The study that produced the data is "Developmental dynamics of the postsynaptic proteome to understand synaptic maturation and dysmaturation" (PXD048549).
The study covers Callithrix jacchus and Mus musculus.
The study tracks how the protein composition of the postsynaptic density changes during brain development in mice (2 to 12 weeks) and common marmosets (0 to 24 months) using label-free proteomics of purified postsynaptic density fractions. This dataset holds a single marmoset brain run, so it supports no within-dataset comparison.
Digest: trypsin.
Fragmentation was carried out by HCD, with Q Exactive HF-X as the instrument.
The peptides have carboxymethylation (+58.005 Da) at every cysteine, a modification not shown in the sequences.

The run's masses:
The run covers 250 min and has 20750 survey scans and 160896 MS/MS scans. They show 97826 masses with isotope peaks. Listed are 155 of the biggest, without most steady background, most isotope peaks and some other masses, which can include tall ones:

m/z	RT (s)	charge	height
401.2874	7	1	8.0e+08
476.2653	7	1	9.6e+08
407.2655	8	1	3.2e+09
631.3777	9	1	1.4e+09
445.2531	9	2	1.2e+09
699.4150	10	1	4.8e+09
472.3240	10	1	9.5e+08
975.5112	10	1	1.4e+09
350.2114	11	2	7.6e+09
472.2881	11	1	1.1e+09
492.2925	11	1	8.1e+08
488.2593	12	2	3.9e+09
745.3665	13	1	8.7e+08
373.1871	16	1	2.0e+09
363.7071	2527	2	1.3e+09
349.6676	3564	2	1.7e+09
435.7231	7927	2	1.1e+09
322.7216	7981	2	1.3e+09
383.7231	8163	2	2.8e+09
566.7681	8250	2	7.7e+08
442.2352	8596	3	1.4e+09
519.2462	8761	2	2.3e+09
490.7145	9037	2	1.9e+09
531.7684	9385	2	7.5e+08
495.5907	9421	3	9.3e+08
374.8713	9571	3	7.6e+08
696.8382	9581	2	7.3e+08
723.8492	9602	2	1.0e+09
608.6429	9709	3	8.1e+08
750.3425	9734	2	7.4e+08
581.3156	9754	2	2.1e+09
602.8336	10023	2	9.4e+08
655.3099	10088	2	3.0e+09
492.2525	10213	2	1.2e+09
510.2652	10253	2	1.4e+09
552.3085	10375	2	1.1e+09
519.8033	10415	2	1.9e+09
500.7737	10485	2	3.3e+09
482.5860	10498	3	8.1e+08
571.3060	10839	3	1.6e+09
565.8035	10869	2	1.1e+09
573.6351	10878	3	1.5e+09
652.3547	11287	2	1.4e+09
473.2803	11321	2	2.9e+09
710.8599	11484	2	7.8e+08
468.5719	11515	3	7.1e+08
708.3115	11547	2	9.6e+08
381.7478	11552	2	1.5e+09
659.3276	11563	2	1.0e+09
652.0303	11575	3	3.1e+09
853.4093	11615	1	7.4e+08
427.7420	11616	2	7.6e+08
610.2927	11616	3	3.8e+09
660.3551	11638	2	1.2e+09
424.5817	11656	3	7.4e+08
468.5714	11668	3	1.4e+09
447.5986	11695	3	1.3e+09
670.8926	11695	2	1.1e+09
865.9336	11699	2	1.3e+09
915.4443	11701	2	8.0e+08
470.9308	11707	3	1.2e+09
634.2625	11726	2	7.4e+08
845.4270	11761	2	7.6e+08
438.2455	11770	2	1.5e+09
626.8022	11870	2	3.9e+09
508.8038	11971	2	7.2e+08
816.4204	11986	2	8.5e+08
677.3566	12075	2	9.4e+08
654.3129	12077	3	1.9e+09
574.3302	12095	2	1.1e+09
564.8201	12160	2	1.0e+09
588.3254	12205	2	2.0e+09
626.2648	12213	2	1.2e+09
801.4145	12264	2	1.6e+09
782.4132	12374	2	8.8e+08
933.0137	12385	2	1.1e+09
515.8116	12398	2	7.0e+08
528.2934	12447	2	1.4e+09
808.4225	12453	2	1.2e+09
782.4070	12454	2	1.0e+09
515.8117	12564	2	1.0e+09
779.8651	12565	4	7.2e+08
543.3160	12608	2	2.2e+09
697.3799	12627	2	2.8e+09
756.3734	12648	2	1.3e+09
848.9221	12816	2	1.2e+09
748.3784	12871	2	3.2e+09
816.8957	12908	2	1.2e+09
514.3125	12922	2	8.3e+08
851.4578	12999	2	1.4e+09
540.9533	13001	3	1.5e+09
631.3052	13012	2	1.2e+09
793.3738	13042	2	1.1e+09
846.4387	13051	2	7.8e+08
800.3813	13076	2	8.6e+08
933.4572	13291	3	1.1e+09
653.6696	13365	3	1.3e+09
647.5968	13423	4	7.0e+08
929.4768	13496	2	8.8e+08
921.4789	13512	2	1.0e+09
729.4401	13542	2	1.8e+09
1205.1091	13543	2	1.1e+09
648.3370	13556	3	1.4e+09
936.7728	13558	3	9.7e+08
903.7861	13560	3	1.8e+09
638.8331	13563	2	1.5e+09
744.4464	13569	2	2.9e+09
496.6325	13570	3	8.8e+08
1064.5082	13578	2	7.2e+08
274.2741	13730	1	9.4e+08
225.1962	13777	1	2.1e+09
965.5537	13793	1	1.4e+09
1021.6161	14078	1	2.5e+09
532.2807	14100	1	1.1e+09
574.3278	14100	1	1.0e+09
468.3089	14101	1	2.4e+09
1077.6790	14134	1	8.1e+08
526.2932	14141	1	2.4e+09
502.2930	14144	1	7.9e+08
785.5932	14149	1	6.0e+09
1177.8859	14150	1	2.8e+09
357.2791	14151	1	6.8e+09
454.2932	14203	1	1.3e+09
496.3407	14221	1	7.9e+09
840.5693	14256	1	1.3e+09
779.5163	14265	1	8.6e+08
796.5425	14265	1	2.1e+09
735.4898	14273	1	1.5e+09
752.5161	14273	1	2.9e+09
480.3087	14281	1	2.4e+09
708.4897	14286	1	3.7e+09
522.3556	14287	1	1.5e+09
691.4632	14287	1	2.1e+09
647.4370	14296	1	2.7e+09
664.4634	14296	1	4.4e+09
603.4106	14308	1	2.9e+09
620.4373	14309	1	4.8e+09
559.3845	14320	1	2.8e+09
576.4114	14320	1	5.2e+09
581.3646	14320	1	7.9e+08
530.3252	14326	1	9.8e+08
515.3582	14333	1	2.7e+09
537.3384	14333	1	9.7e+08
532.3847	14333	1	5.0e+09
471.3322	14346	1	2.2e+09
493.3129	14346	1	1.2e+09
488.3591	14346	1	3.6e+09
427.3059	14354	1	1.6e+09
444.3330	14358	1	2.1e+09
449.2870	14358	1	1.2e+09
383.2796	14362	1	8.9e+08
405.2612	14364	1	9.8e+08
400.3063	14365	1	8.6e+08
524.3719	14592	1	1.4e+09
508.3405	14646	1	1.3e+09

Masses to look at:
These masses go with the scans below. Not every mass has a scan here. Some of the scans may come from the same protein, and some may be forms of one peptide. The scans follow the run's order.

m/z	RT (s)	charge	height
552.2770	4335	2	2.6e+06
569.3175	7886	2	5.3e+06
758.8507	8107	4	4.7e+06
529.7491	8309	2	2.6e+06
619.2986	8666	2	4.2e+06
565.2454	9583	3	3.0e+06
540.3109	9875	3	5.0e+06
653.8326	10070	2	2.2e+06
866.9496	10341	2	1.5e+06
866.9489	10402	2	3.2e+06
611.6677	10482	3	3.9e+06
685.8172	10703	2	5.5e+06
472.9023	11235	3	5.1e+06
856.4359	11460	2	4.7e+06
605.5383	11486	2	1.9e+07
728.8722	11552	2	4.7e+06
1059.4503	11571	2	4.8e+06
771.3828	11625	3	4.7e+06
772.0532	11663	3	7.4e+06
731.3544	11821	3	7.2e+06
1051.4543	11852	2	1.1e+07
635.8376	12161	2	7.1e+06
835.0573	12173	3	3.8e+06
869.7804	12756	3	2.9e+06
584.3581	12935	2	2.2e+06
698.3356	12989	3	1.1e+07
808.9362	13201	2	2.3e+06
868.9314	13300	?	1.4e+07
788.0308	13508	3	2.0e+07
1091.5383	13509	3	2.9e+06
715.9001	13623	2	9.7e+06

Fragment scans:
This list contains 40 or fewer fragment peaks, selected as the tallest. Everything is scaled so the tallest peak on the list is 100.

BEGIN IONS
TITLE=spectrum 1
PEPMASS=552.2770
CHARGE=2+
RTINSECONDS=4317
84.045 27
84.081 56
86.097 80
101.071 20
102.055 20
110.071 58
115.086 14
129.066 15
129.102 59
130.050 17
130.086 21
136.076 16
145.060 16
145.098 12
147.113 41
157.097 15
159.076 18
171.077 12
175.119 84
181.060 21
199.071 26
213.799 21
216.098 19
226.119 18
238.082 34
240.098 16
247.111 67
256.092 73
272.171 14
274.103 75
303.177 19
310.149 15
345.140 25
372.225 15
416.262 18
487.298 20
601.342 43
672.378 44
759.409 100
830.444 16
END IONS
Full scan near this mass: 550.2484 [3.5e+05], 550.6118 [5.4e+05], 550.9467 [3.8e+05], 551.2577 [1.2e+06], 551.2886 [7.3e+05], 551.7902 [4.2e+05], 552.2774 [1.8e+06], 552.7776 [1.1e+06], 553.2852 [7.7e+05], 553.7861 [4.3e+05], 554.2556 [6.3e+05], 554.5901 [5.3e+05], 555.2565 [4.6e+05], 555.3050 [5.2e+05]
Peak assignments: 759.41 -> y7; 175.12 -> y1; 86.10 -> imm(L/I); 274.10 -> b3; 256.09 -> b3-H2O; 672.38 -> y6; 601.34 -> y5; 84.05 -> imm(Q-NH3); 199.07 -> b2-H2O; 345.14 -> b4; 102.06 -> a1; 487.30 -> y4; 101.07 -> imm(Q); 303.18 -> y2; 216.10 -> SGA internal; 159.08 -> AS internal; 416.26 -> y3; 130.05 -> b1; 830.44 -> y8; 145.06 -> SG internal; 129.07 -> GA internal
Candidate: (ac)-SSGASANALQR (confidence 0.99)

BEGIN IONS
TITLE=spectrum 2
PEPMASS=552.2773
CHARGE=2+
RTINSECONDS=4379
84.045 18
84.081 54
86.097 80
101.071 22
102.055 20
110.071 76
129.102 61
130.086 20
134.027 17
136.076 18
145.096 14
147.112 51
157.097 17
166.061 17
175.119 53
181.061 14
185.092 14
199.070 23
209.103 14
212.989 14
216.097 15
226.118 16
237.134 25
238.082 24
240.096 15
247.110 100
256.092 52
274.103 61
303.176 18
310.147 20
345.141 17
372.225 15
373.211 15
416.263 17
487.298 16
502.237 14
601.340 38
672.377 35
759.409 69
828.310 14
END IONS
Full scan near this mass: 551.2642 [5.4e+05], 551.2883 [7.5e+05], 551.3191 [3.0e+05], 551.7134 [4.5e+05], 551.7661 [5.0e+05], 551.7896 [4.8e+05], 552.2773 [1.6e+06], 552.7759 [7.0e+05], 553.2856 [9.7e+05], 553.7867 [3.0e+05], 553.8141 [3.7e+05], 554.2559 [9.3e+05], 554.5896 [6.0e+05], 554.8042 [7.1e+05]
Same precursor as scan 1. Recurring here: scan 1's b4, y1, y2, y3, y4, y5, y6 and y7.
Peak assignments: 86.10 -> imm(L/I); 759.41 -> y7; 274.10 -> b3; 175.12 -> y1; 256.09 -> b3-H2O; 601.34 -> y5; 672.38 -> y6; 199.07 -> b2-H2O; 101.07 -> imm(Q); 102.06 -> a1; 303.18 -> y2; 84.05 -> imm(Q-NH3); 345.14 -> b4; 416.26 -> y3; 487.30 -> y4; 216.10 -> SGA internal
Candidate: (ac)-SSGASANALQR (confidence 0.99)

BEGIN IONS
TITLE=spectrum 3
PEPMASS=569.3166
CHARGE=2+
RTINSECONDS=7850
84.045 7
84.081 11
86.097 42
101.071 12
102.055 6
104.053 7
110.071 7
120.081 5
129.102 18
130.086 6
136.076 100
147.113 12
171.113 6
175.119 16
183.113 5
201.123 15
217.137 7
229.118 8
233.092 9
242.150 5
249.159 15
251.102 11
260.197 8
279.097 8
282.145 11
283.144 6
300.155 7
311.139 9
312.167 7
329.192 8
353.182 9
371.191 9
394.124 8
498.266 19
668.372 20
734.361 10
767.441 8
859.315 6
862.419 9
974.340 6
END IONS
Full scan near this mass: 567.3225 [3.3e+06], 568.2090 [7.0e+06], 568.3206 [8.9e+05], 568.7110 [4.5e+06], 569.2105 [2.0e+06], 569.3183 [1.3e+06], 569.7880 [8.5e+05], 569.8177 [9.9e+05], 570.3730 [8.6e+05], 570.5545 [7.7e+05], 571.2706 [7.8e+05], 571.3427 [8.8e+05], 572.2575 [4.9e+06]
Peak assignments: 668.37 -> y6; 498.27 -> y4; 175.12 -> y1; 201.12 -> a2; 282.15 -> b3-H2O; 371.19 -> b4; 353.18 -> b4-H2O; 229.12 -> b2; 767.44 -> y7; 300.16 -> b3; 84.05 -> imm(E-H2O); 102.06 -> a1; 242.15 -> VAA internal
Candidate: EVAAVVAPPER (confidence 0.99)

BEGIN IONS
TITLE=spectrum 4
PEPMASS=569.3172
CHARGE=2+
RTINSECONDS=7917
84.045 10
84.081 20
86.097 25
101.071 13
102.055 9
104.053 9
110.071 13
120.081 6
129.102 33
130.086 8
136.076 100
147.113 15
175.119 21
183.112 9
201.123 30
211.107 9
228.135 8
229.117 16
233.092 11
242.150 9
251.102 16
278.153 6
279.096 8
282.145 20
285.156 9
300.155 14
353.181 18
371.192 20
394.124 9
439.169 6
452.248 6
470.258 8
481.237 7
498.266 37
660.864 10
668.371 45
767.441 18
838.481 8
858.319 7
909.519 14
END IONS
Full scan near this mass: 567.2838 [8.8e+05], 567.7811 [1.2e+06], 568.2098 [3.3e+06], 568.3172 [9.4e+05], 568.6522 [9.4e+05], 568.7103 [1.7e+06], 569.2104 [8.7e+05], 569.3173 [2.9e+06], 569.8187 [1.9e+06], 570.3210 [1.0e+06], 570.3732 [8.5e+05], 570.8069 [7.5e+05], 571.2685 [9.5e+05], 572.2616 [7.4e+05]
The same precursor as scan 3. The peaks in common include that scan's b2, b3, b4, y1, y4, y6 and y7.
Peak assignments: 668.37 -> y6; 498.27 -> y4; 201.12 -> a2; 175.12 -> y1; 282.15 -> b3-H2O; 371.19 -> b4; 767.44 -> y7; 353.18 -> b4-H2O; 229.12 -> b2; 909.52 -> y9; 300.16 -> b3; 84.05 -> imm(E-H2O); 211.11 -> b2-H2O; 102.06 -> a1; 242.15 -> VAA internal; 285.16 -> y5^2; 838.48 -> y8; 470.26 -> b5; 481.24 -> y4-NH3; 452.25 -> b5-H2O
Candidate: EVAAVVAPPER (confidence 0.99)

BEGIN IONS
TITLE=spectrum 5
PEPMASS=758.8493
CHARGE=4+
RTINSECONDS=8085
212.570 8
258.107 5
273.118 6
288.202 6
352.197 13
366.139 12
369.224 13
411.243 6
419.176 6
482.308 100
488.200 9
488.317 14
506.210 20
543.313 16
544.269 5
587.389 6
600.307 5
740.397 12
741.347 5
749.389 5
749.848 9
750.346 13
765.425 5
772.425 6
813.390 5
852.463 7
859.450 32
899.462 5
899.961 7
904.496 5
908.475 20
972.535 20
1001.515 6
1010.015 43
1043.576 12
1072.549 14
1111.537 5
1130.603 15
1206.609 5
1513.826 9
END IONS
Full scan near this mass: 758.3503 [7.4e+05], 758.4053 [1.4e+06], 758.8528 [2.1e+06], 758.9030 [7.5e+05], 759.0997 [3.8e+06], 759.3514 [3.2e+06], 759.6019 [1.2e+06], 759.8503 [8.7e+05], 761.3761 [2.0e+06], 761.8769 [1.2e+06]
Peak assignments: -
Candidate: unidentified
Part of the spectrum fits: LSGQSAISTQPEAVK [z=2] - 543.31 -> y5; 544.27 -> b6; 772.43 -> y7; 859.45 -> y8; 972.54 -> y9; 1043.58 -> y10; 1130.60 -> y11

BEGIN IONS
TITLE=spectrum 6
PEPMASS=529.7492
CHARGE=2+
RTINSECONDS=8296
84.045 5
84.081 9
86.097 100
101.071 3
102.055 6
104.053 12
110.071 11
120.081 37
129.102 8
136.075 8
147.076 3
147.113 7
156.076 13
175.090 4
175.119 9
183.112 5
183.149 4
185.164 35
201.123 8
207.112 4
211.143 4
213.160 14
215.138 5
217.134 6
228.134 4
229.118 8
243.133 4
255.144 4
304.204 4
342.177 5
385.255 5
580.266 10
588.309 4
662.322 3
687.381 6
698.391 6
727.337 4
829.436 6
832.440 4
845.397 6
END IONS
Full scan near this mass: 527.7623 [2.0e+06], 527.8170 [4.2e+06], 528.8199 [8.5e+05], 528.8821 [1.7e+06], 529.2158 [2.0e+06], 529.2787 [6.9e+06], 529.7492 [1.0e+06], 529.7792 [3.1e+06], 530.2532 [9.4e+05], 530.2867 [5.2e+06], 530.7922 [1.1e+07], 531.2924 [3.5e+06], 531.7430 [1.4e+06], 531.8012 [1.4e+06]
Peak assignments: 120.08 -> imm(F); 580.27 -> y6; 175.12 -> y1; 727.34 -> y7; 207.11 -> a2
Candidate: FSPFSSSSGR (confidence 0.90)

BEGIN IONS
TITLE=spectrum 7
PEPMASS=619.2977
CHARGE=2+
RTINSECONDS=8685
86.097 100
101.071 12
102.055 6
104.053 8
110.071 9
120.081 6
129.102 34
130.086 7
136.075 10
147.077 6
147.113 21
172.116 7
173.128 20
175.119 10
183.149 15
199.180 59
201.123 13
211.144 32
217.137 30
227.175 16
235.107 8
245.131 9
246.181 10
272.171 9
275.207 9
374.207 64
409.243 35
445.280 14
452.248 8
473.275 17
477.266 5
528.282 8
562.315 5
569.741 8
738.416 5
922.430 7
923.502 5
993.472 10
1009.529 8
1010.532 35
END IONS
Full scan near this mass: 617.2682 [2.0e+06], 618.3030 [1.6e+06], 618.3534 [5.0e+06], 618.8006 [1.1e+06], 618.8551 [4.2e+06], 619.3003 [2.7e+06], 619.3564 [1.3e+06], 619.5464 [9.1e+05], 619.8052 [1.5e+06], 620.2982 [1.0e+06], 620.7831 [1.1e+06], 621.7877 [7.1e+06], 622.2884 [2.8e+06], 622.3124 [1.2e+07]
Peak assignments: 86.10 -> imm(L/I); 129.10 -> y1-H2O; 217.14 -> a2; 147.11 -> y1; 101.07 -> imm(Q); 993.47 -> y10; 245.13 -> b2; 104.05 -> imm(M); 130.09 -> y1-NH3; 922.43 -> y9; 562.32 -> y5
Candidate: MLAGDGMSQVTK (confidence 0.90)

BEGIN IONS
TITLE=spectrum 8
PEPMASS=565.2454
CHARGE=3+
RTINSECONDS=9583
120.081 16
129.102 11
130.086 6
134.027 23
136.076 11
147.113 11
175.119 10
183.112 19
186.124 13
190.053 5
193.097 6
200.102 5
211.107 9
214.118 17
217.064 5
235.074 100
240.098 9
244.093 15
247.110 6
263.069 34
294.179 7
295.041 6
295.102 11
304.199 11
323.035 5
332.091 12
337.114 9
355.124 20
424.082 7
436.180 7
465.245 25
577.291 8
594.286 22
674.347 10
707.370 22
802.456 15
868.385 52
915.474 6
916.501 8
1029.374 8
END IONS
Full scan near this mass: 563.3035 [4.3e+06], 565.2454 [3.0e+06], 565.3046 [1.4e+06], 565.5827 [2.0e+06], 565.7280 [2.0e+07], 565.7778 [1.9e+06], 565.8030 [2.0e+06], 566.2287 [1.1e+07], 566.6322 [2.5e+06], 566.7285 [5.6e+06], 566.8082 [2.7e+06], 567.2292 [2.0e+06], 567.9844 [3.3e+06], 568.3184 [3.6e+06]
Peak assignments: 235.07 -> a2; 263.07 -> b2; 136.08 -> imm(Y); 175.12 -> y1
Candidate: TCVSPYGTHCSGPLR (confidence 0.60)
Likely interfering peptide: TCCLEGNFK [z=2] - 147.11 -> y1; 294.18 -> y2; 424.08 -> b3; 465.25 -> y4; 594.29 -> y5; 707.37 -> y6; 868.39 -> y7

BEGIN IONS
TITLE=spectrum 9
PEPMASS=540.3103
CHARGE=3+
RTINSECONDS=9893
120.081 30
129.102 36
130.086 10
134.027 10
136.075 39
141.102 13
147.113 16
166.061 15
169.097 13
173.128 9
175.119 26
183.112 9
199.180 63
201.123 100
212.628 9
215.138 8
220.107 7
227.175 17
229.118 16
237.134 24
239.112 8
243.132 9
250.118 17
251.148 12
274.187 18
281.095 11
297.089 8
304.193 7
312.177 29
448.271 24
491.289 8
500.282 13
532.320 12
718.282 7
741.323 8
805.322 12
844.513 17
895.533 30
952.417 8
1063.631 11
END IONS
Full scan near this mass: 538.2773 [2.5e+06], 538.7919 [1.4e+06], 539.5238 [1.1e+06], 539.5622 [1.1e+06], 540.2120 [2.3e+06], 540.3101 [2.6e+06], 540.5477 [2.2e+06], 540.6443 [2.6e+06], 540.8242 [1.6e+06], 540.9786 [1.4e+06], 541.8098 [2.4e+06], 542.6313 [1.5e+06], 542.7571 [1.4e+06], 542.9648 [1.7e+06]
Peak assignments: 199.18 -> a2; 895.53 -> y8; 175.12 -> y1; 448.27 -> y8^2; 274.19 -> y2; 227.18 -> b2; 500.28 -> y4; 532.32 -> y10^2; 1063.63 -> y10
Candidate: IIEEAPAPGIKPEVR (confidence 0.90)

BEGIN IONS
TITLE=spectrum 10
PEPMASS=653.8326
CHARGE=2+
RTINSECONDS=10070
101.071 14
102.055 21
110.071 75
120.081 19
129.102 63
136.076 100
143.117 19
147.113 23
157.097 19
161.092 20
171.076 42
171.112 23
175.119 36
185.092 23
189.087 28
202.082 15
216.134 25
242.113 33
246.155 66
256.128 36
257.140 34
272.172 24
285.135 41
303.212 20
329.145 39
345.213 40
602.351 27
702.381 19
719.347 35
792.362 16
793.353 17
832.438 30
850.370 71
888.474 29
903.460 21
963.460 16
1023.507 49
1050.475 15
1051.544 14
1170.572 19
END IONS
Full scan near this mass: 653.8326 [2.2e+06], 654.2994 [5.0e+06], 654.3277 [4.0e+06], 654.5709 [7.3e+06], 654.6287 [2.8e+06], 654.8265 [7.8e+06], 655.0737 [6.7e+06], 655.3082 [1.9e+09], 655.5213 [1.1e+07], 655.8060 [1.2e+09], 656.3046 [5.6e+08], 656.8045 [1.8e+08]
Peak assignments: 136.08 -> imm(Y); 175.12 -> y1; 256.13 -> b3; 888.47 -> y8; 272.17 -> y2; 185.09 -> b2; 102.06 -> imm(E); 157.10 -> a2; 702.38 -> y6; 1051.54 -> y9
Candidate: SPAYSVSTIEPR (confidence 0.99)

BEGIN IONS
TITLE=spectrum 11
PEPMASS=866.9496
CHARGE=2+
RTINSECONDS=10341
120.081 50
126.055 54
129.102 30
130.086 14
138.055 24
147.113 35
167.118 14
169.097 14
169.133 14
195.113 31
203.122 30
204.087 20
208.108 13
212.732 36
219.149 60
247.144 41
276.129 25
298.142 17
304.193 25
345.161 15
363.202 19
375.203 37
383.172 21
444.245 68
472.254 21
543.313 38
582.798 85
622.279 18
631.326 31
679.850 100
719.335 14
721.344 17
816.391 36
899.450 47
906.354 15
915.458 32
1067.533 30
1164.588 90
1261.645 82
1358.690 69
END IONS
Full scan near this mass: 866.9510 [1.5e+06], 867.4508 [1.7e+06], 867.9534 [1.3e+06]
Peak assignments: 679.85 -> y14^2; 1164.59 -> y12; 582.80 -> y12^2; 1261.65 -> y13; 1358.69 -> y14; 444.25 -> y4; 219.15 -> a2; 120.08 -> imm(F); 899.45 -> y9; 247.14 -> b2; 543.31 -> y5; 375.20 -> b3; 147.11 -> y1; 195.11 -> PP internal; 631.33 -> y13^2; 129.10 -> y1-H2O; 1067.53 -> y11; 472.25 -> b4; 363.20 -> PPPA internal; 298.14 -> PAE internal; 169.10 -> PA internal; 130.09 -> y1-NH3; 167.12 -> PP-CO internal
Candidate: VFQPPPPAPSGDVPAEK (confidence 0.99)

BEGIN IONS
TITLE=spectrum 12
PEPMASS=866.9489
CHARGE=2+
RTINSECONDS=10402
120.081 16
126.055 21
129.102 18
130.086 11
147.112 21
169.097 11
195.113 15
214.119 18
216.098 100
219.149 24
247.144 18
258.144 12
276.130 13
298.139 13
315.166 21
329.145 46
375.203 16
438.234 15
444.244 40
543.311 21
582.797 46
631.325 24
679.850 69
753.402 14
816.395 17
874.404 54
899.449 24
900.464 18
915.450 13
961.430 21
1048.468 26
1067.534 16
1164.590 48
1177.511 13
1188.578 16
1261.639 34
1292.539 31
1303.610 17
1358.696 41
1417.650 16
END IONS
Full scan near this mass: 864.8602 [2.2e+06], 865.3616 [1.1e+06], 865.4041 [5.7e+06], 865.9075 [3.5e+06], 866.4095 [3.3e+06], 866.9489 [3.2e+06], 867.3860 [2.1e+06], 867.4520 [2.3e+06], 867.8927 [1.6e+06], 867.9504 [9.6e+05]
The same precursor as scan 11. The peaks in common include that scan's y9, y11, y12, y12^2, y13, y13^2, y14 and y14^2.
Peak assignments: 679.85 -> y14^2; 1164.59 -> y12; 582.80 -> y12^2; 1358.70 -> y14; 444.24 -> y4; 1261.64 -> y13; 631.33 -> y13^2; 219.15 -> a2; 899.45 -> y9; 147.11 -> y1; 543.31 -> y5; 129.10 -> y1-H2O; 247.14 -> b2; 120.08 -> imm(F); 375.20 -> b3; 1067.53 -> y11; 195.11 -> PP internal; 298.14 -> PAE internal; 258.14 -> y2-H2O; 169.10 -> PA internal; 130.09 -> y1-NH3
Candidate: VFQPPPPAPSGDVPAEK (confidence 0.99)

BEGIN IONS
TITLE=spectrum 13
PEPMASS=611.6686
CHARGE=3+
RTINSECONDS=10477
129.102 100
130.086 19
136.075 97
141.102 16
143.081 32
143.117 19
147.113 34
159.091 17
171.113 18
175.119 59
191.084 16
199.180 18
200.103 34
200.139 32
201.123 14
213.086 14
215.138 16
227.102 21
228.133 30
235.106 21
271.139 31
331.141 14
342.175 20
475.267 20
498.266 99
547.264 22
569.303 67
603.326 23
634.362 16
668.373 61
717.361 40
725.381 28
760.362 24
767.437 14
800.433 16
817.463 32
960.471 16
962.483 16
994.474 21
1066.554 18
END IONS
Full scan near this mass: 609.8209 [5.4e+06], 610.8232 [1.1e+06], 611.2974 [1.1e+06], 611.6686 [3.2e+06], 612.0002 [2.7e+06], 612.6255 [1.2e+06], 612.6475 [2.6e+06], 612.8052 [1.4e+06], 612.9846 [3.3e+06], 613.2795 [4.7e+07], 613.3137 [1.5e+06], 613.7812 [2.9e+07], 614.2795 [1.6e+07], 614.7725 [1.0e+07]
Compared with scan 4, the neutral mass is about 695.36 Da heavier. The peaks in common include that scan's y1, y4, y6 and y7. Moved by the same mass: scan 4's b4 to 1066.55 (b11 here).
Peak assignments: 498.27 -> y4; 569.30 -> y5; 668.37 -> y6; 175.12 -> y1; 200.10 -> b2; 271.14 -> b3; 342.18 -> b4; 1066.55 -> b11; 767.44 -> y7
Candidate: AQAAPEKEVAAVVAPPER (confidence 0.90)

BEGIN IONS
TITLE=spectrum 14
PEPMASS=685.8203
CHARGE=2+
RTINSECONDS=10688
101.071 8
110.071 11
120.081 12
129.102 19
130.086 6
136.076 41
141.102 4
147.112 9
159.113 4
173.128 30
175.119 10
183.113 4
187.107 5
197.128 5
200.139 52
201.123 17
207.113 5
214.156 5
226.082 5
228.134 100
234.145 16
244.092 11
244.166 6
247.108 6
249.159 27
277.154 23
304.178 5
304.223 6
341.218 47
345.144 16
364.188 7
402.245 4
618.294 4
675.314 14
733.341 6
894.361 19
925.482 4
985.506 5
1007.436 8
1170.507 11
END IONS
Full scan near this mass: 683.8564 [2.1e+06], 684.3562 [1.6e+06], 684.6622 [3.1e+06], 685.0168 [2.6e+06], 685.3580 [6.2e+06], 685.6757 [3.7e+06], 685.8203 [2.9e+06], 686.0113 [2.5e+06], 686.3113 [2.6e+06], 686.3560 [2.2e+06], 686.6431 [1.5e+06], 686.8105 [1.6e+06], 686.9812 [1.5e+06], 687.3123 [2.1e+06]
Peak assignments: 136.08 -> imm(Y); 173.13 -> a2; 894.36 -> y7; 201.12 -> b2; 1170.51 -> y9; 175.12 -> y1; 1007.44 -> y8; 364.19 -> b3; 733.34 -> y6; 183.11 -> b2-H2O; 402.25 -> y3
Candidate: TVYLCTDDNLR (confidence 0.90)

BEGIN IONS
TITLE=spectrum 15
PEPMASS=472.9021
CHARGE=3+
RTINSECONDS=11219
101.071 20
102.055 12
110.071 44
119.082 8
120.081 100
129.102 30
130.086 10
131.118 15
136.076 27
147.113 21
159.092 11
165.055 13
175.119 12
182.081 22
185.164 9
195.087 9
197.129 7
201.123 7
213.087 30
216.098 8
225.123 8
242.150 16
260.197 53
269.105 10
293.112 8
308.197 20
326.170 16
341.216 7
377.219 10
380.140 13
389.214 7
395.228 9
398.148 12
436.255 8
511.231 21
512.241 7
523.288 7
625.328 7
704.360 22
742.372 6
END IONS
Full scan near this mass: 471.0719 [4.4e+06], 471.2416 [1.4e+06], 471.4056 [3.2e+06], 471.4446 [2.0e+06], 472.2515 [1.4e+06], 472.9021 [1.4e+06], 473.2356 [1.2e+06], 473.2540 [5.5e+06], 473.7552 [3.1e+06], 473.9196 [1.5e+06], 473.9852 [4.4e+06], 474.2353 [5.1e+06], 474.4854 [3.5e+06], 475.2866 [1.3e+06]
Peak assignments: 120.08 -> imm(F); 110.07 -> imm(H); 129.10 -> y1-H2O; 147.11 -> y1; 511.23 -> b4; 101.07 -> imm(Q); 380.14 -> b3-H2O; 398.15 -> b3; 102.06 -> imm(E); 269.11 -> b2; 130.09 -> y1-NH3; 389.21 -> y3; 742.37 -> y6-NH3
Candidate: HMELFQELNQK (confidence 0.99)

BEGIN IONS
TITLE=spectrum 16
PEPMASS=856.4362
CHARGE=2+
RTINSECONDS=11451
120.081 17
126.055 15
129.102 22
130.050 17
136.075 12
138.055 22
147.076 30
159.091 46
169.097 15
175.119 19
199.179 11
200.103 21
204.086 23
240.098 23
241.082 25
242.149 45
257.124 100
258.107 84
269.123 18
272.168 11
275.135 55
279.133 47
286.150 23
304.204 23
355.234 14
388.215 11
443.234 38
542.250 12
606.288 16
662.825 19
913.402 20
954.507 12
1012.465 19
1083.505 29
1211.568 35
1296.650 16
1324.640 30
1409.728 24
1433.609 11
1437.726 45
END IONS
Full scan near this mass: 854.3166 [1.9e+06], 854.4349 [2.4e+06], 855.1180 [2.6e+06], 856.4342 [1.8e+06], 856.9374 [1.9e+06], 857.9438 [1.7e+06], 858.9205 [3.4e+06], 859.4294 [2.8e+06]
Peak assignments: 257.12 -> y2-H2O; 258.11 -> y2-NH3; 275.14 -> y2; 1437.73 -> b13; 242.15 -> QL internal; 1211.57 -> b11; 147.08 -> y1; 1324.64 -> b12; 1083.51 -> b10; 1409.73 -> a13; 286.15 -> b2; 200.10 -> AQ internal; 913.40 -> b8; 662.83 -> b12^2; 1012.47 -> b9; 269.12 -> b2-NH3; 130.05 -> y1-NH3; 606.29 -> b11^2; 1296.65 -> a12; 355.23 -> QLI internal; 542.25 -> b10^2; 388.22 -> y3
Candidate: ERPGEQSEVAQLIQQ (confidence 0.99)

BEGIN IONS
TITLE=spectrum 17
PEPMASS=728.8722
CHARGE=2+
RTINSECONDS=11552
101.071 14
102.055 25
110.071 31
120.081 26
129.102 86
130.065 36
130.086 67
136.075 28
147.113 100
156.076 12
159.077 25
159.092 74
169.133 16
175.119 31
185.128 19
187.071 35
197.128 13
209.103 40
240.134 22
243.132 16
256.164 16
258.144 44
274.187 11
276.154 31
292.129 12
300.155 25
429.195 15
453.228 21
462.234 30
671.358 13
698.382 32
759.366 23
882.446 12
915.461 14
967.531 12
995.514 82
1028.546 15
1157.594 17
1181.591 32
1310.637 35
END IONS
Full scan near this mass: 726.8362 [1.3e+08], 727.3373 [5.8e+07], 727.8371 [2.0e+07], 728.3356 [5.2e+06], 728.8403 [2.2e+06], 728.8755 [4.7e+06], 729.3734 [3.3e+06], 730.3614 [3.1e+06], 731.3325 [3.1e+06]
Peak assignments: 147.11 -> y1; 129.10 -> y1-H2O; 995.51 -> b9; 159.09 -> imm(W); 130.09 -> y1-NH3; 258.14 -> y2-H2O; 1310.64 -> b11; 187.07 -> b2; 698.38 -> b6; 1181.59 -> b10; 276.15 -> y2; 462.23 -> y3; 159.08 -> a2; 102.06 -> imm(E); 300.16 -> b3; 759.37 -> y6; 185.13 -> AL internal; 1157.59 -> y9; 243.13 -> LE internal; 1028.55 -> y8; 429.20 -> b4; 915.46 -> y7; 671.36 -> y11^2
Candidate: DALELRPAEWEK (confidence 0.99)

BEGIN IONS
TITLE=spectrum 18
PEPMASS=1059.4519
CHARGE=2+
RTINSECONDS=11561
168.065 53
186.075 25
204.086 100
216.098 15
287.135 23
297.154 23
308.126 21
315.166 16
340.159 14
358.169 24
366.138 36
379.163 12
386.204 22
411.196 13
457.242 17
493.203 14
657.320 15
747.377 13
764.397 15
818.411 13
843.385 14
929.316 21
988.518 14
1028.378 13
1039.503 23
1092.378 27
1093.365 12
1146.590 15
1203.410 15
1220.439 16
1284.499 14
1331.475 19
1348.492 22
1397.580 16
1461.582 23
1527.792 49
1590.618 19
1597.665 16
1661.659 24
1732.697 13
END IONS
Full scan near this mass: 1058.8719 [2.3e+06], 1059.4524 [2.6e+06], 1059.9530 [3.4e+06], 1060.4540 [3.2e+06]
Peak assignments: 1092.38 -> y8; 1661.66 -> y13; 358.17 -> SQAA internal; 297.15 -> b3-H2O; 1461.58 -> y11; 287.14 -> SQA internal; 1348.49 -> y10; 386.20 -> b4; 929.32 -> y7; 308.13 -> y2; 1331.48 -> y10-NH3; 1590.62 -> y12; 457.24 -> b5; 1220.44 -> y9; 315.17 -> b3; 1397.58 -> y11-CH4SO; 1597.67 -> y13-CH4SO; 1203.41 -> y9-NH3; 657.32 -> b7; 493.20 -> y4; 1284.50 -> y10-CH4SO; 1028.38 -> y8-CH4SO; 1732.70 -> y14; 379.16 -> y3
Candidate: VSQAAAELQQYCM(ox)QNACK (confidence 0.99)

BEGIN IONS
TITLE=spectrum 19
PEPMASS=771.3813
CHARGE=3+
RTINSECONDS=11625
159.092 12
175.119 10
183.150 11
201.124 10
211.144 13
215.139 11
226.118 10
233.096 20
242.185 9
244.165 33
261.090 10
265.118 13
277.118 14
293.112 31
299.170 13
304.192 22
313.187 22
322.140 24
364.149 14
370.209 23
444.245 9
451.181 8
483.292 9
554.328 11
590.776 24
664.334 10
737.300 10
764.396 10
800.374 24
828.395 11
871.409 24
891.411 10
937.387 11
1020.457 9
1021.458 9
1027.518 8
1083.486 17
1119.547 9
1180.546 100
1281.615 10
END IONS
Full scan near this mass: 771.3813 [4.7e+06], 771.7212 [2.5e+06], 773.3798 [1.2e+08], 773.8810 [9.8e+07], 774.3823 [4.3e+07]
Peak assignments: 1180.55 -> y12; 244.17 -> y2; 293.11 -> YE internal; 800.37 -> y8; 590.78 -> y12^2; 871.41 -> y9; 322.14 -> b3; 370.21 -> AGIQ internal; 313.19 -> IQA internal; 1083.49 -> y11; 364.15 -> AYE internal; 299.17 -> GIQ internal; 265.12 -> YE-CO internal; 891.41 -> b9; 226.12 -> APG internal; 242.19 -> LK internal; 444.25 -> y4; 451.18 -> b4
Candidate: SAYEAGIQALKPPDAPGSDEAPK (confidence 0.90)

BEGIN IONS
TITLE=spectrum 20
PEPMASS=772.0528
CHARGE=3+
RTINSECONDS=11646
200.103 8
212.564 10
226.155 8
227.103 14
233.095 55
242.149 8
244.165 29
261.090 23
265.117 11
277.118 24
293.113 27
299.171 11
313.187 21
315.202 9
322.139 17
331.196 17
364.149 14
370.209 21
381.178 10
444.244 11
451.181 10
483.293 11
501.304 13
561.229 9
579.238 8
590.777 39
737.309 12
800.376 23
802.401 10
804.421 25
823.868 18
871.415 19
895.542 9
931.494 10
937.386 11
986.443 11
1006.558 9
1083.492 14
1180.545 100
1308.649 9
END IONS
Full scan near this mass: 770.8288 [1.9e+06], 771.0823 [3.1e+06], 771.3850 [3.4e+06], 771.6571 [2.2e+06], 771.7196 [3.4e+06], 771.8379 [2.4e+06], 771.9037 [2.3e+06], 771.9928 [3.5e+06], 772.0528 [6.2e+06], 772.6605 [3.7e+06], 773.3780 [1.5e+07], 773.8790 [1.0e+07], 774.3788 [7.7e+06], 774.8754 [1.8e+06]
Peak assignments: 1180.55 -> y12; 590.78 -> y12^2; 244.17 -> y2; 293.11 -> YE internal; 800.38 -> y8; 370.21 -> AGIQ internal; 313.19 -> IQA internal; 871.42 -> y9; 322.14 -> b3; 364.15 -> AYE internal; 1083.49 -> y11; 986.44 -> y10; 265.12 -> YE-CO internal; 299.17 -> GIQ internal; 444.24 -> y4; 802.40 -> y16-NH3^2; 451.18 -> b4; 381.18 -> PPDA internal; 1308.65 -> y13; 315.20 -> y3; 561.23 -> b6-H2O; 242.15 -> IQ internal; 579.24 -> b6; 200.10 -> QA internal; 226.16 -> y2-H2O
Candidate: SAYEAGIQALKPPDAPGSDEAPK picked at isotope +2 (confidence 0.99)

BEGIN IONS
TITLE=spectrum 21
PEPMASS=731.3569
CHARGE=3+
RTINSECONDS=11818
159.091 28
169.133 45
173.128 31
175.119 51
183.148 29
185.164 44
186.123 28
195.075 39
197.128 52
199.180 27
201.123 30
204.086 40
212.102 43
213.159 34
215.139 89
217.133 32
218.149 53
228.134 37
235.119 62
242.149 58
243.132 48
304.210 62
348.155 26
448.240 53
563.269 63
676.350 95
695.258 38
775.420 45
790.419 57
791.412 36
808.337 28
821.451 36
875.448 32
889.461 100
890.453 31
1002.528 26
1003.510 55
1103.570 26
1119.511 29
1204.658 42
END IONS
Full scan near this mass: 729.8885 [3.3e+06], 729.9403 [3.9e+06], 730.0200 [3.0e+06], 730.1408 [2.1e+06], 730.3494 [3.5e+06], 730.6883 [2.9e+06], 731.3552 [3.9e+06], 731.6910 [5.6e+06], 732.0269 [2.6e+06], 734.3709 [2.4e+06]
Peak assignments: 889.46 -> y8; 676.35 -> y6; 563.27 -> y5; 448.24 -> y4; 218.15 -> y2; 775.42 -> y7; 212.10 -> b2; 1204.66 -> y11; 195.08 -> b2-NH3; 201.12 -> y2-NH3; 808.34 -> b7-NH3; 1002.53 -> y9
Candidate: NPSEYPHYTTINVLDTEAK (confidence 0.99)

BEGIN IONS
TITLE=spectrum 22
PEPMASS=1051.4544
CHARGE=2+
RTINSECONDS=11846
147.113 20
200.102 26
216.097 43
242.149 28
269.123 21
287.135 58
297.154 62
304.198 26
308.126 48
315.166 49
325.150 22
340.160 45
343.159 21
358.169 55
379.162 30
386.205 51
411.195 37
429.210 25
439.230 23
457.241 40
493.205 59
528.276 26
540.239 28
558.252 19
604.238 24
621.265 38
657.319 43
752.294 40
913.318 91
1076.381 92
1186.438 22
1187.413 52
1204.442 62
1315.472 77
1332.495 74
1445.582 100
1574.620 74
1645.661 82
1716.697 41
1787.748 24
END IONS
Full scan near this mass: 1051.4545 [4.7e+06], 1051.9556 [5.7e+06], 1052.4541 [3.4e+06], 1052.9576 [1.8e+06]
Relative to scan 18, the neutral mass is about 15.99 Da lighter. Recurring here: that scan's b3, b4, b5, b7, y2, y3 and y4. Shifted by that mass: that scan's y7 to 913.32, y8 to 1076.38, y9 to 1204.44, y10 to 1332.50, y11 to 1445.58.
Peak assignments: 1445.58 -> y11; 1076.38 -> y8; 913.32 -> y7; 1645.66 -> y13; 1315.47 -> y10-NH3; 1332.50 -> y10; 1574.62 -> y12; 297.15 -> b3-H2O; 1204.44 -> y9; 493.21 -> y4; 287.14 -> SQA internal; 358.17 -> SQAA internal; 1187.41 -> y9-NH3; 386.21 -> b4; 315.17 -> b3; 308.13 -> y2; 216.10 -> SQ internal; 657.32 -> b7; 1716.70 -> y14; 457.24 -> b5; 621.27 -> y5; 379.16 -> y3; 242.15 -> LQ internal; 200.10 -> QA internal; 528.28 -> b6; 1787.75 -> y15; 604.24 -> y5-NH3; 439.23 -> b5-H2O; 269.12 -> SQA-H2O internal; 343.16 -> AAAE internal; 147.11 -> y1
Candidate: VSQAAAELQQYCMQNACK (confidence 0.99)

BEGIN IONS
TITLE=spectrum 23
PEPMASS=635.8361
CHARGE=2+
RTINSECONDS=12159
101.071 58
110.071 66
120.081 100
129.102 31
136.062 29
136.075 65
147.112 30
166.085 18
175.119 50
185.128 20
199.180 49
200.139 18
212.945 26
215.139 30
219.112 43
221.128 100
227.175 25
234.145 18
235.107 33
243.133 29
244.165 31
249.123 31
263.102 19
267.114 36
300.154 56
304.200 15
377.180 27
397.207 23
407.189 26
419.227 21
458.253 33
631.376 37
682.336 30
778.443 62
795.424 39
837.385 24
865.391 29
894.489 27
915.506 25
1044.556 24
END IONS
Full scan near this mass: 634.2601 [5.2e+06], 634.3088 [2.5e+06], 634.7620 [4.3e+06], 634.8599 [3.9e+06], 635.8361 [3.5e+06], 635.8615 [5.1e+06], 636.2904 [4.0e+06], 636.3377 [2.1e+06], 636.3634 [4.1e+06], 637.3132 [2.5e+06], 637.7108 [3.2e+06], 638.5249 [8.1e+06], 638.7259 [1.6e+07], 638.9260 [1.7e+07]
Peak assignments: 221.13 -> a2; 120.08 -> imm(F); 136.08 -> imm(Y); 101.07 -> imm(Q); 795.42 -> y7; 249.12 -> b2; 129.10 -> y1-H2O; 682.34 -> y6; 147.11 -> y1; 377.18 -> b3; 894.49 -> y8; 397.21 -> y3; 234.15 -> y2
Candidate: TFQVLGDIYSK (confidence 0.99)

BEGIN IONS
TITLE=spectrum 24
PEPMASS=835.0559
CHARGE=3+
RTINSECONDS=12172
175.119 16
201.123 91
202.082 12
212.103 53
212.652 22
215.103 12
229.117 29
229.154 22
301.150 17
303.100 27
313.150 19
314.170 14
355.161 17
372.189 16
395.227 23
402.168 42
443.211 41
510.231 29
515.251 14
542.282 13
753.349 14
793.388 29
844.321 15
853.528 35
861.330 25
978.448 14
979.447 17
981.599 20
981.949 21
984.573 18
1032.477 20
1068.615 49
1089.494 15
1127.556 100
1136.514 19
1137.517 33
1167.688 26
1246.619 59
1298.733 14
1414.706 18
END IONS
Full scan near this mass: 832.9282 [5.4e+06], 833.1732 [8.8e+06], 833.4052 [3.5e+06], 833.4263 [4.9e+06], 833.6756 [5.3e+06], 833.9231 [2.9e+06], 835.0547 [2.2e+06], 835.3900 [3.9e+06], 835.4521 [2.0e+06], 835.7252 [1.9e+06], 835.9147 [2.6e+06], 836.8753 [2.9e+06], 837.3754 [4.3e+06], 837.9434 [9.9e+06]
Peak assignments: 201.12 -> a2; 1246.62 -> y10; 793.39 -> y6; 229.12 -> b2; 395.23 -> y3; 981.95 -> y17^2; 1032.48 -> y18^2; 313.15 -> PNT internal; 1414.71 -> y12; 1089.49 -> y19^2
Candidate: DIPNTSSMENPAPNKNPWDTFK (confidence 0.90)

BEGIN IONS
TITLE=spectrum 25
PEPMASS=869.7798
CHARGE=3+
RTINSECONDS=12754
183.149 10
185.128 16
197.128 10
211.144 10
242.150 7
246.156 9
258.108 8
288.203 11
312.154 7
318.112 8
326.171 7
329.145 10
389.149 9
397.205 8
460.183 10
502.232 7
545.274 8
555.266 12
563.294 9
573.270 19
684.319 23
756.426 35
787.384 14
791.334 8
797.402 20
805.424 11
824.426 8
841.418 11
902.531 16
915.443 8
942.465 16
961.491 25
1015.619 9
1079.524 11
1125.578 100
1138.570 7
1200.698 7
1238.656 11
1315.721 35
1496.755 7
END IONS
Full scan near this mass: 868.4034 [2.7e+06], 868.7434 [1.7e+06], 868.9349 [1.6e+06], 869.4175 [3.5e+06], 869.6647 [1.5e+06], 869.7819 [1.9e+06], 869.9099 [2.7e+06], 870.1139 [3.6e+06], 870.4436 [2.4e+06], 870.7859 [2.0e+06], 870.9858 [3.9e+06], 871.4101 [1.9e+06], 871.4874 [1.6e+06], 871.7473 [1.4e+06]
Peak assignments: 1125.58 -> y10; 961.49 -> y17^2; 684.32 -> PLSQEE internal; 573.27 -> b6; 185.13 -> b2; 787.38 -> y7; 1238.66 -> y11; 329.15 -> AAGE internal; 563.29 -> y10^2; 389.15 -> AGEM internal; 246.16 -> y2; 545.27 -> a6; 318.11 -> GEM internal; 258.11 -> AGE internal; 915.44 -> y8; 1496.76 -> y13
Candidate: IAAGEMIPLSQEEIPLQGHAFEAR (confidence 0.90)

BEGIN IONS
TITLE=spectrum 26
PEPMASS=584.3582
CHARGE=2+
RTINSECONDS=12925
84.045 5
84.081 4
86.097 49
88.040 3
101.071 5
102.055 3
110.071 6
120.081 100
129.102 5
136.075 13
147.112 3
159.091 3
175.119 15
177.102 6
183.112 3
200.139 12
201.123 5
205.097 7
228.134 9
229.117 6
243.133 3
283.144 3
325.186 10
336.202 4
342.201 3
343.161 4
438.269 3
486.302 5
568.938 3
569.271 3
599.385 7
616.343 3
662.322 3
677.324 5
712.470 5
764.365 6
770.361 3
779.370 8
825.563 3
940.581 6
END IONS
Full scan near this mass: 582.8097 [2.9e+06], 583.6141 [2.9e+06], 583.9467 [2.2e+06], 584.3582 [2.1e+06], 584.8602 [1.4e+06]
Peak assignments: 86.10 -> imm(L/I); 175.12 -> y1; 200.14 -> a2; 228.13 -> b2; 599.39 -> y5; 940.58 -> y8; 486.30 -> y4; 712.47 -> y6; 343.16 -> b3; 342.20 -> LDL internal; 88.04 -> imm(D)
Candidate: NLDLILPTLR (confidence 0.99)

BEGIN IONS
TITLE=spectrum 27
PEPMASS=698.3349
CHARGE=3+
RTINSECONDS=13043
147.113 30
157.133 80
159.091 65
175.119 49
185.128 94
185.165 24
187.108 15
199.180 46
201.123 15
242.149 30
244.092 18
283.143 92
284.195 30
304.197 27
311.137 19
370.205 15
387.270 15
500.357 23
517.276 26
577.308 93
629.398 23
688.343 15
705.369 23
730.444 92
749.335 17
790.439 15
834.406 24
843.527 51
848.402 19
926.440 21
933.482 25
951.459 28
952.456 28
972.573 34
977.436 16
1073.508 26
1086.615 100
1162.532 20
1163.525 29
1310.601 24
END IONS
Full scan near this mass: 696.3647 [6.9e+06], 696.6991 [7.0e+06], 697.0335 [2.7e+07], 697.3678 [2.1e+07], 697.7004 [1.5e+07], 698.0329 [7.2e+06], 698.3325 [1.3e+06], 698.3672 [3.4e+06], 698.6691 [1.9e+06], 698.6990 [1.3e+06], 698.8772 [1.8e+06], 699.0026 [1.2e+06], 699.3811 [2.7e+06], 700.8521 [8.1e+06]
Peak assignments: 577.31 -> y5; 159.09 -> imm(W); 175.12 -> y1; 1073.51 -> b10; 834.41 -> y7; 705.37 -> y6; 926.44 -> b9; 688.34 -> y6-NH3
Candidate: CSLSLHGVAFWEQPSFAR (confidence 0.90)

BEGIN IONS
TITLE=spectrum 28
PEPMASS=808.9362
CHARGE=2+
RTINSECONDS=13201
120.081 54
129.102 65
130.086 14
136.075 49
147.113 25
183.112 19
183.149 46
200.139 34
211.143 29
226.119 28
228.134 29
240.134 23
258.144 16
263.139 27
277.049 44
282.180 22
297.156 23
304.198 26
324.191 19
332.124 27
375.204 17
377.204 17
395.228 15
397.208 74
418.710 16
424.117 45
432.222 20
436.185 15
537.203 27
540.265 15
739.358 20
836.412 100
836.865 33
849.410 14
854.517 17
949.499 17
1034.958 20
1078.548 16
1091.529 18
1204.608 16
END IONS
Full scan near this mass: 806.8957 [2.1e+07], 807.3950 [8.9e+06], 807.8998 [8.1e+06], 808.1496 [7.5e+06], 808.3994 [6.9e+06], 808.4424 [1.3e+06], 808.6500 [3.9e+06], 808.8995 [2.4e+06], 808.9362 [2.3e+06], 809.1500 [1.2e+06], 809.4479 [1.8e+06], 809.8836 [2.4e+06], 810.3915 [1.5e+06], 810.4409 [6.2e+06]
Peak assignments: 129.10 -> y1-H2O; 120.08 -> imm(F); 183.15 -> a2; 211.14 -> b2; 147.11 -> y1; 282.18 -> b3; 375.20 -> y3; 1078.55 -> y9; 130.09 -> y1-NH3
Candidate: LPAASVLTDINFPMK (confidence 0.70); or QVLALELTQALCQK picked at isotope +1 (confidence 0.10)
Another sequence also explains some of the peaks.
Likely interfering peptide: DCFIIYQGHHGDVGAPIADVILPGAAYTEK [z=4] - 277.05 -> b2; 377.20 -> y3; 424.12 -> b3; 537.20 -> b4; 540.27 -> y4; 739.36 -> y7; 836.41 -> y8; 949.50 -> y9

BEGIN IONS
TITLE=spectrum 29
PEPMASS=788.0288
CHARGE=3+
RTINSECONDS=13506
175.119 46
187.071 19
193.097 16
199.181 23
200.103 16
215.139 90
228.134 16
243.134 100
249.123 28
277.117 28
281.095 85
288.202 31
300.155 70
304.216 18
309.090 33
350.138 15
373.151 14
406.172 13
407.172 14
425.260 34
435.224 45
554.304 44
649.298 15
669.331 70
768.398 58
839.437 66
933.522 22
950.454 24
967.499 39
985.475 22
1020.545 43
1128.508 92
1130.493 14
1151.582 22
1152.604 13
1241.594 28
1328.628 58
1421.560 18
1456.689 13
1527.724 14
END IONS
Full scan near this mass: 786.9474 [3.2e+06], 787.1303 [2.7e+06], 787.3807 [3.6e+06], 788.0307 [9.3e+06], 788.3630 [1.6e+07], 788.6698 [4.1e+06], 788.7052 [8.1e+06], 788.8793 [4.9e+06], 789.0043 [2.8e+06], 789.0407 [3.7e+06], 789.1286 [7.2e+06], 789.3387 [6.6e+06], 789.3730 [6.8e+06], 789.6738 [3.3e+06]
Peak assignments: 243.13 -> b2; 1128.51 -> y9; 215.14 -> a2; 669.33 -> y5; 300.16 -> b3; 839.44 -> y7; 1328.63 -> y11; 768.40 -> y6; 175.12 -> y1; 554.30 -> y4; 967.50 -> y8; 425.26 -> y3; 288.20 -> y2; 1241.59 -> y10; 187.07 -> EG internal; 200.10 -> AQ internal; 649.30 -> b5; 373.15 -> WGE internal; 1527.72 -> y13; 407.17 -> GYW internal; 1456.69 -> y12
Candidate: LEGYWGEAQSLCQAVDEHLR (confidence 0.99)

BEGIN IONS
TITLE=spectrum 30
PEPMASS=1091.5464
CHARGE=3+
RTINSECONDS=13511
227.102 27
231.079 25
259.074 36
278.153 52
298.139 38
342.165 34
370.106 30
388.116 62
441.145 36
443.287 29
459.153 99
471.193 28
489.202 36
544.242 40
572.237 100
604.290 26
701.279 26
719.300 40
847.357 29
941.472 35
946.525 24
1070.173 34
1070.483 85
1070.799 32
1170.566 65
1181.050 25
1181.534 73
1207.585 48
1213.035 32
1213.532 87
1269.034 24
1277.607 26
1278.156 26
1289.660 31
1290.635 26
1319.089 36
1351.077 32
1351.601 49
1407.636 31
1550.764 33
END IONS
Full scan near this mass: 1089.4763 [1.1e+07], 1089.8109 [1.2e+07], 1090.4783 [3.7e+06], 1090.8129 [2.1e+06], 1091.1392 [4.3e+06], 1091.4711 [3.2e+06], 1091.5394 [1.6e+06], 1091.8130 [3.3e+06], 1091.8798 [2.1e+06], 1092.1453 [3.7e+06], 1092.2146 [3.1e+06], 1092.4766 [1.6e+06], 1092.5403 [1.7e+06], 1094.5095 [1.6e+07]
Peak assignments: 1170.57 -> b11; 1550.76 -> y14; 1289.66 -> y12; 946.53 -> y9
Candidate: KKEPVGDDDSVPENVLNFDDLTADTLANLK (confidence 0.60)

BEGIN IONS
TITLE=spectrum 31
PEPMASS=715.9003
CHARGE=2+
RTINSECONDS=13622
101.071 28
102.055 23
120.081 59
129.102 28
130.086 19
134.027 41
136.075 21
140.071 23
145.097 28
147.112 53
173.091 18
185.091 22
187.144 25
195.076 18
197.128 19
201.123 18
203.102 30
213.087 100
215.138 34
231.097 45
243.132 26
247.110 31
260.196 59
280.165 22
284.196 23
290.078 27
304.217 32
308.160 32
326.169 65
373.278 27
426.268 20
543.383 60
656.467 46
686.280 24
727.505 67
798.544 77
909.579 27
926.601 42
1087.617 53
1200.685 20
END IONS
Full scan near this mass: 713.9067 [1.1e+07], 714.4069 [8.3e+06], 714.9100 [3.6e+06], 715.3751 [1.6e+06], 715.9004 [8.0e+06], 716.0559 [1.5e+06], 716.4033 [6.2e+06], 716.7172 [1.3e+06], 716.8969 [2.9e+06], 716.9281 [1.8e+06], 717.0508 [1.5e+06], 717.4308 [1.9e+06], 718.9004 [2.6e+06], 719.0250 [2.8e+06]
Peak assignments: 213.09 -> b2-H2O; 798.54 -> y8; 727.51 -> y7; 326.17 -> b3-H2O; 543.38 -> y5; 260.20 -> y2; 147.11 -> y1; 1087.62 -> y10; 656.47 -> y6; 231.10 -> b2; 926.60 -> y9; 215.14 -> TL internal; 203.10 -> a2; 129.10 -> y1-H2O; 101.07 -> imm(Q); 373.28 -> y3; 290.08 -> CQ internal; 909.58 -> y9-NH3; 187.14 -> TL-CO internal; 686.28 -> b6-H2O; 284.20 -> LGL internal; 102.06 -> a1; 197.13 -> TL-H2O internal; 130.09 -> y1-NH3
Candidate: ETLCQAALGLILK (confidence 0.99)

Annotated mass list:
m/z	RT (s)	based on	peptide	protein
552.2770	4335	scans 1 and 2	(ac)-SSGASANALQR	GNG10
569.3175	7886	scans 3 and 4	EVAAVVAPPER	PPP1R9B
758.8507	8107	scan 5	unknown	-
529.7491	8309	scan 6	FSPFSSSSGR	MCCC1
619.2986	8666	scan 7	MLAGDGMSQVTK	BAI3
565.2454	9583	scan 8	TCVSPYGTHCSGPLR (uncertain)	BAI3, if the peptide is right
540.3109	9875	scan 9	IIEEAPAPGIKPEVR	MCCC1
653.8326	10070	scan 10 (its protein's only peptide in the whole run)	SPAYSVSTIEPR	Slitrk5 (rests on one peptide)
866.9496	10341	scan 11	VFQPPPPAPSGDVPAEK	PPP1R9B
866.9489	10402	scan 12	VFQPPPPAPSGDVPAEK	PPP1R9B
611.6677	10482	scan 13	AQAAPEKEVAAVVAPPER	PPP1R9B
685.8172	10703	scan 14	TVYLCTDDNLR	BAI3
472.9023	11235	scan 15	HMELFQELNQK	BAI3
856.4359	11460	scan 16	ERPGEQSEVAQLIQQ	PPP1R9B
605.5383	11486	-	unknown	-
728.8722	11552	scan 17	DALELRPAEWEK	BAI3
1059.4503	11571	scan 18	VSQAAAELQQYCM(ox)QNACK	GNG10
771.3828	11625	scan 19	SAYEAGIQALKPPDAPGSDEAPK	PPP1R9B
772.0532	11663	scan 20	SAYEAGIQALKPPDAPGSDEAPK picked at isotope +2	PPP1R9B
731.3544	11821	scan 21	NPSEYPHYTTINVLDTEAK	BAI3
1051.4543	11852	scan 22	VSQAAAELQQYCMQNACK	GNG10
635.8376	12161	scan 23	TFQVLGDIYSK	MCCC1
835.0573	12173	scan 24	DIPNTSSMENPAPNKNPWDTFK	BAI3
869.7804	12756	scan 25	IAAGEMIPLSQEEIPLQGHAFEAR	MCCC1
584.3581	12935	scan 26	NLDLILPTLR	BAI3
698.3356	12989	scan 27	CSLSLHGVAFWEQPSFAR	BAI3
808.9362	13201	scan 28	LPAASVLTDINFPMK (uncertain)	BAI3, if the peptide is right
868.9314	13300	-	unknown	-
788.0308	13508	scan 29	LEGYWGEAQSLCQAVDEHLR	PPP1R9B
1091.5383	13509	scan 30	KKEPVGDDDSVPENVLNFDDLTADTLANLK (uncertain)	SARS1, if the peptide is right
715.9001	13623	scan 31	ETLCQAALGLILK	MCCC1

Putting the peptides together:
- Scans 1, 2, 18 and 22: 2 peptides of Guanine nucleotide-binding protein subunit gamma (GNG10, F7ESA3). These scans cover residues 2-12 and 28-45 of its 68 residues.
- Scans 3, 4, 11, 12, 13, 16, 19, 20 and 29: 6 peptides of Neurabin-2 (PPP1R9B, U3FE03). These scans cover residues 21-43, 250-266, 345-362, 581-595 and 721-740 of its 815 residues.
- Scans 6, 9, 23, 25 and 31: 5 peptides of Methylcrotonoyl-CoA carboxylase subunit alpha, mitochondrial (MCCC1, A0A8I3WSE2). These scans cover residues 490-504, 567-590, 711-723, 739-748 and 787-797 of its 930 residues.
- Scans 7, 14, 15, 17, 21, 24, 26 and 27: 8 peptides of Adhesion G protein-coupled receptor B3 (BAI3, U3FTN5). These scans cover residues 549-566, 589-600, 769-778, 1280-1290, 1434-1444 and 1453-1505 of its 1522 residues. Scans 8 and 28 may belong here too.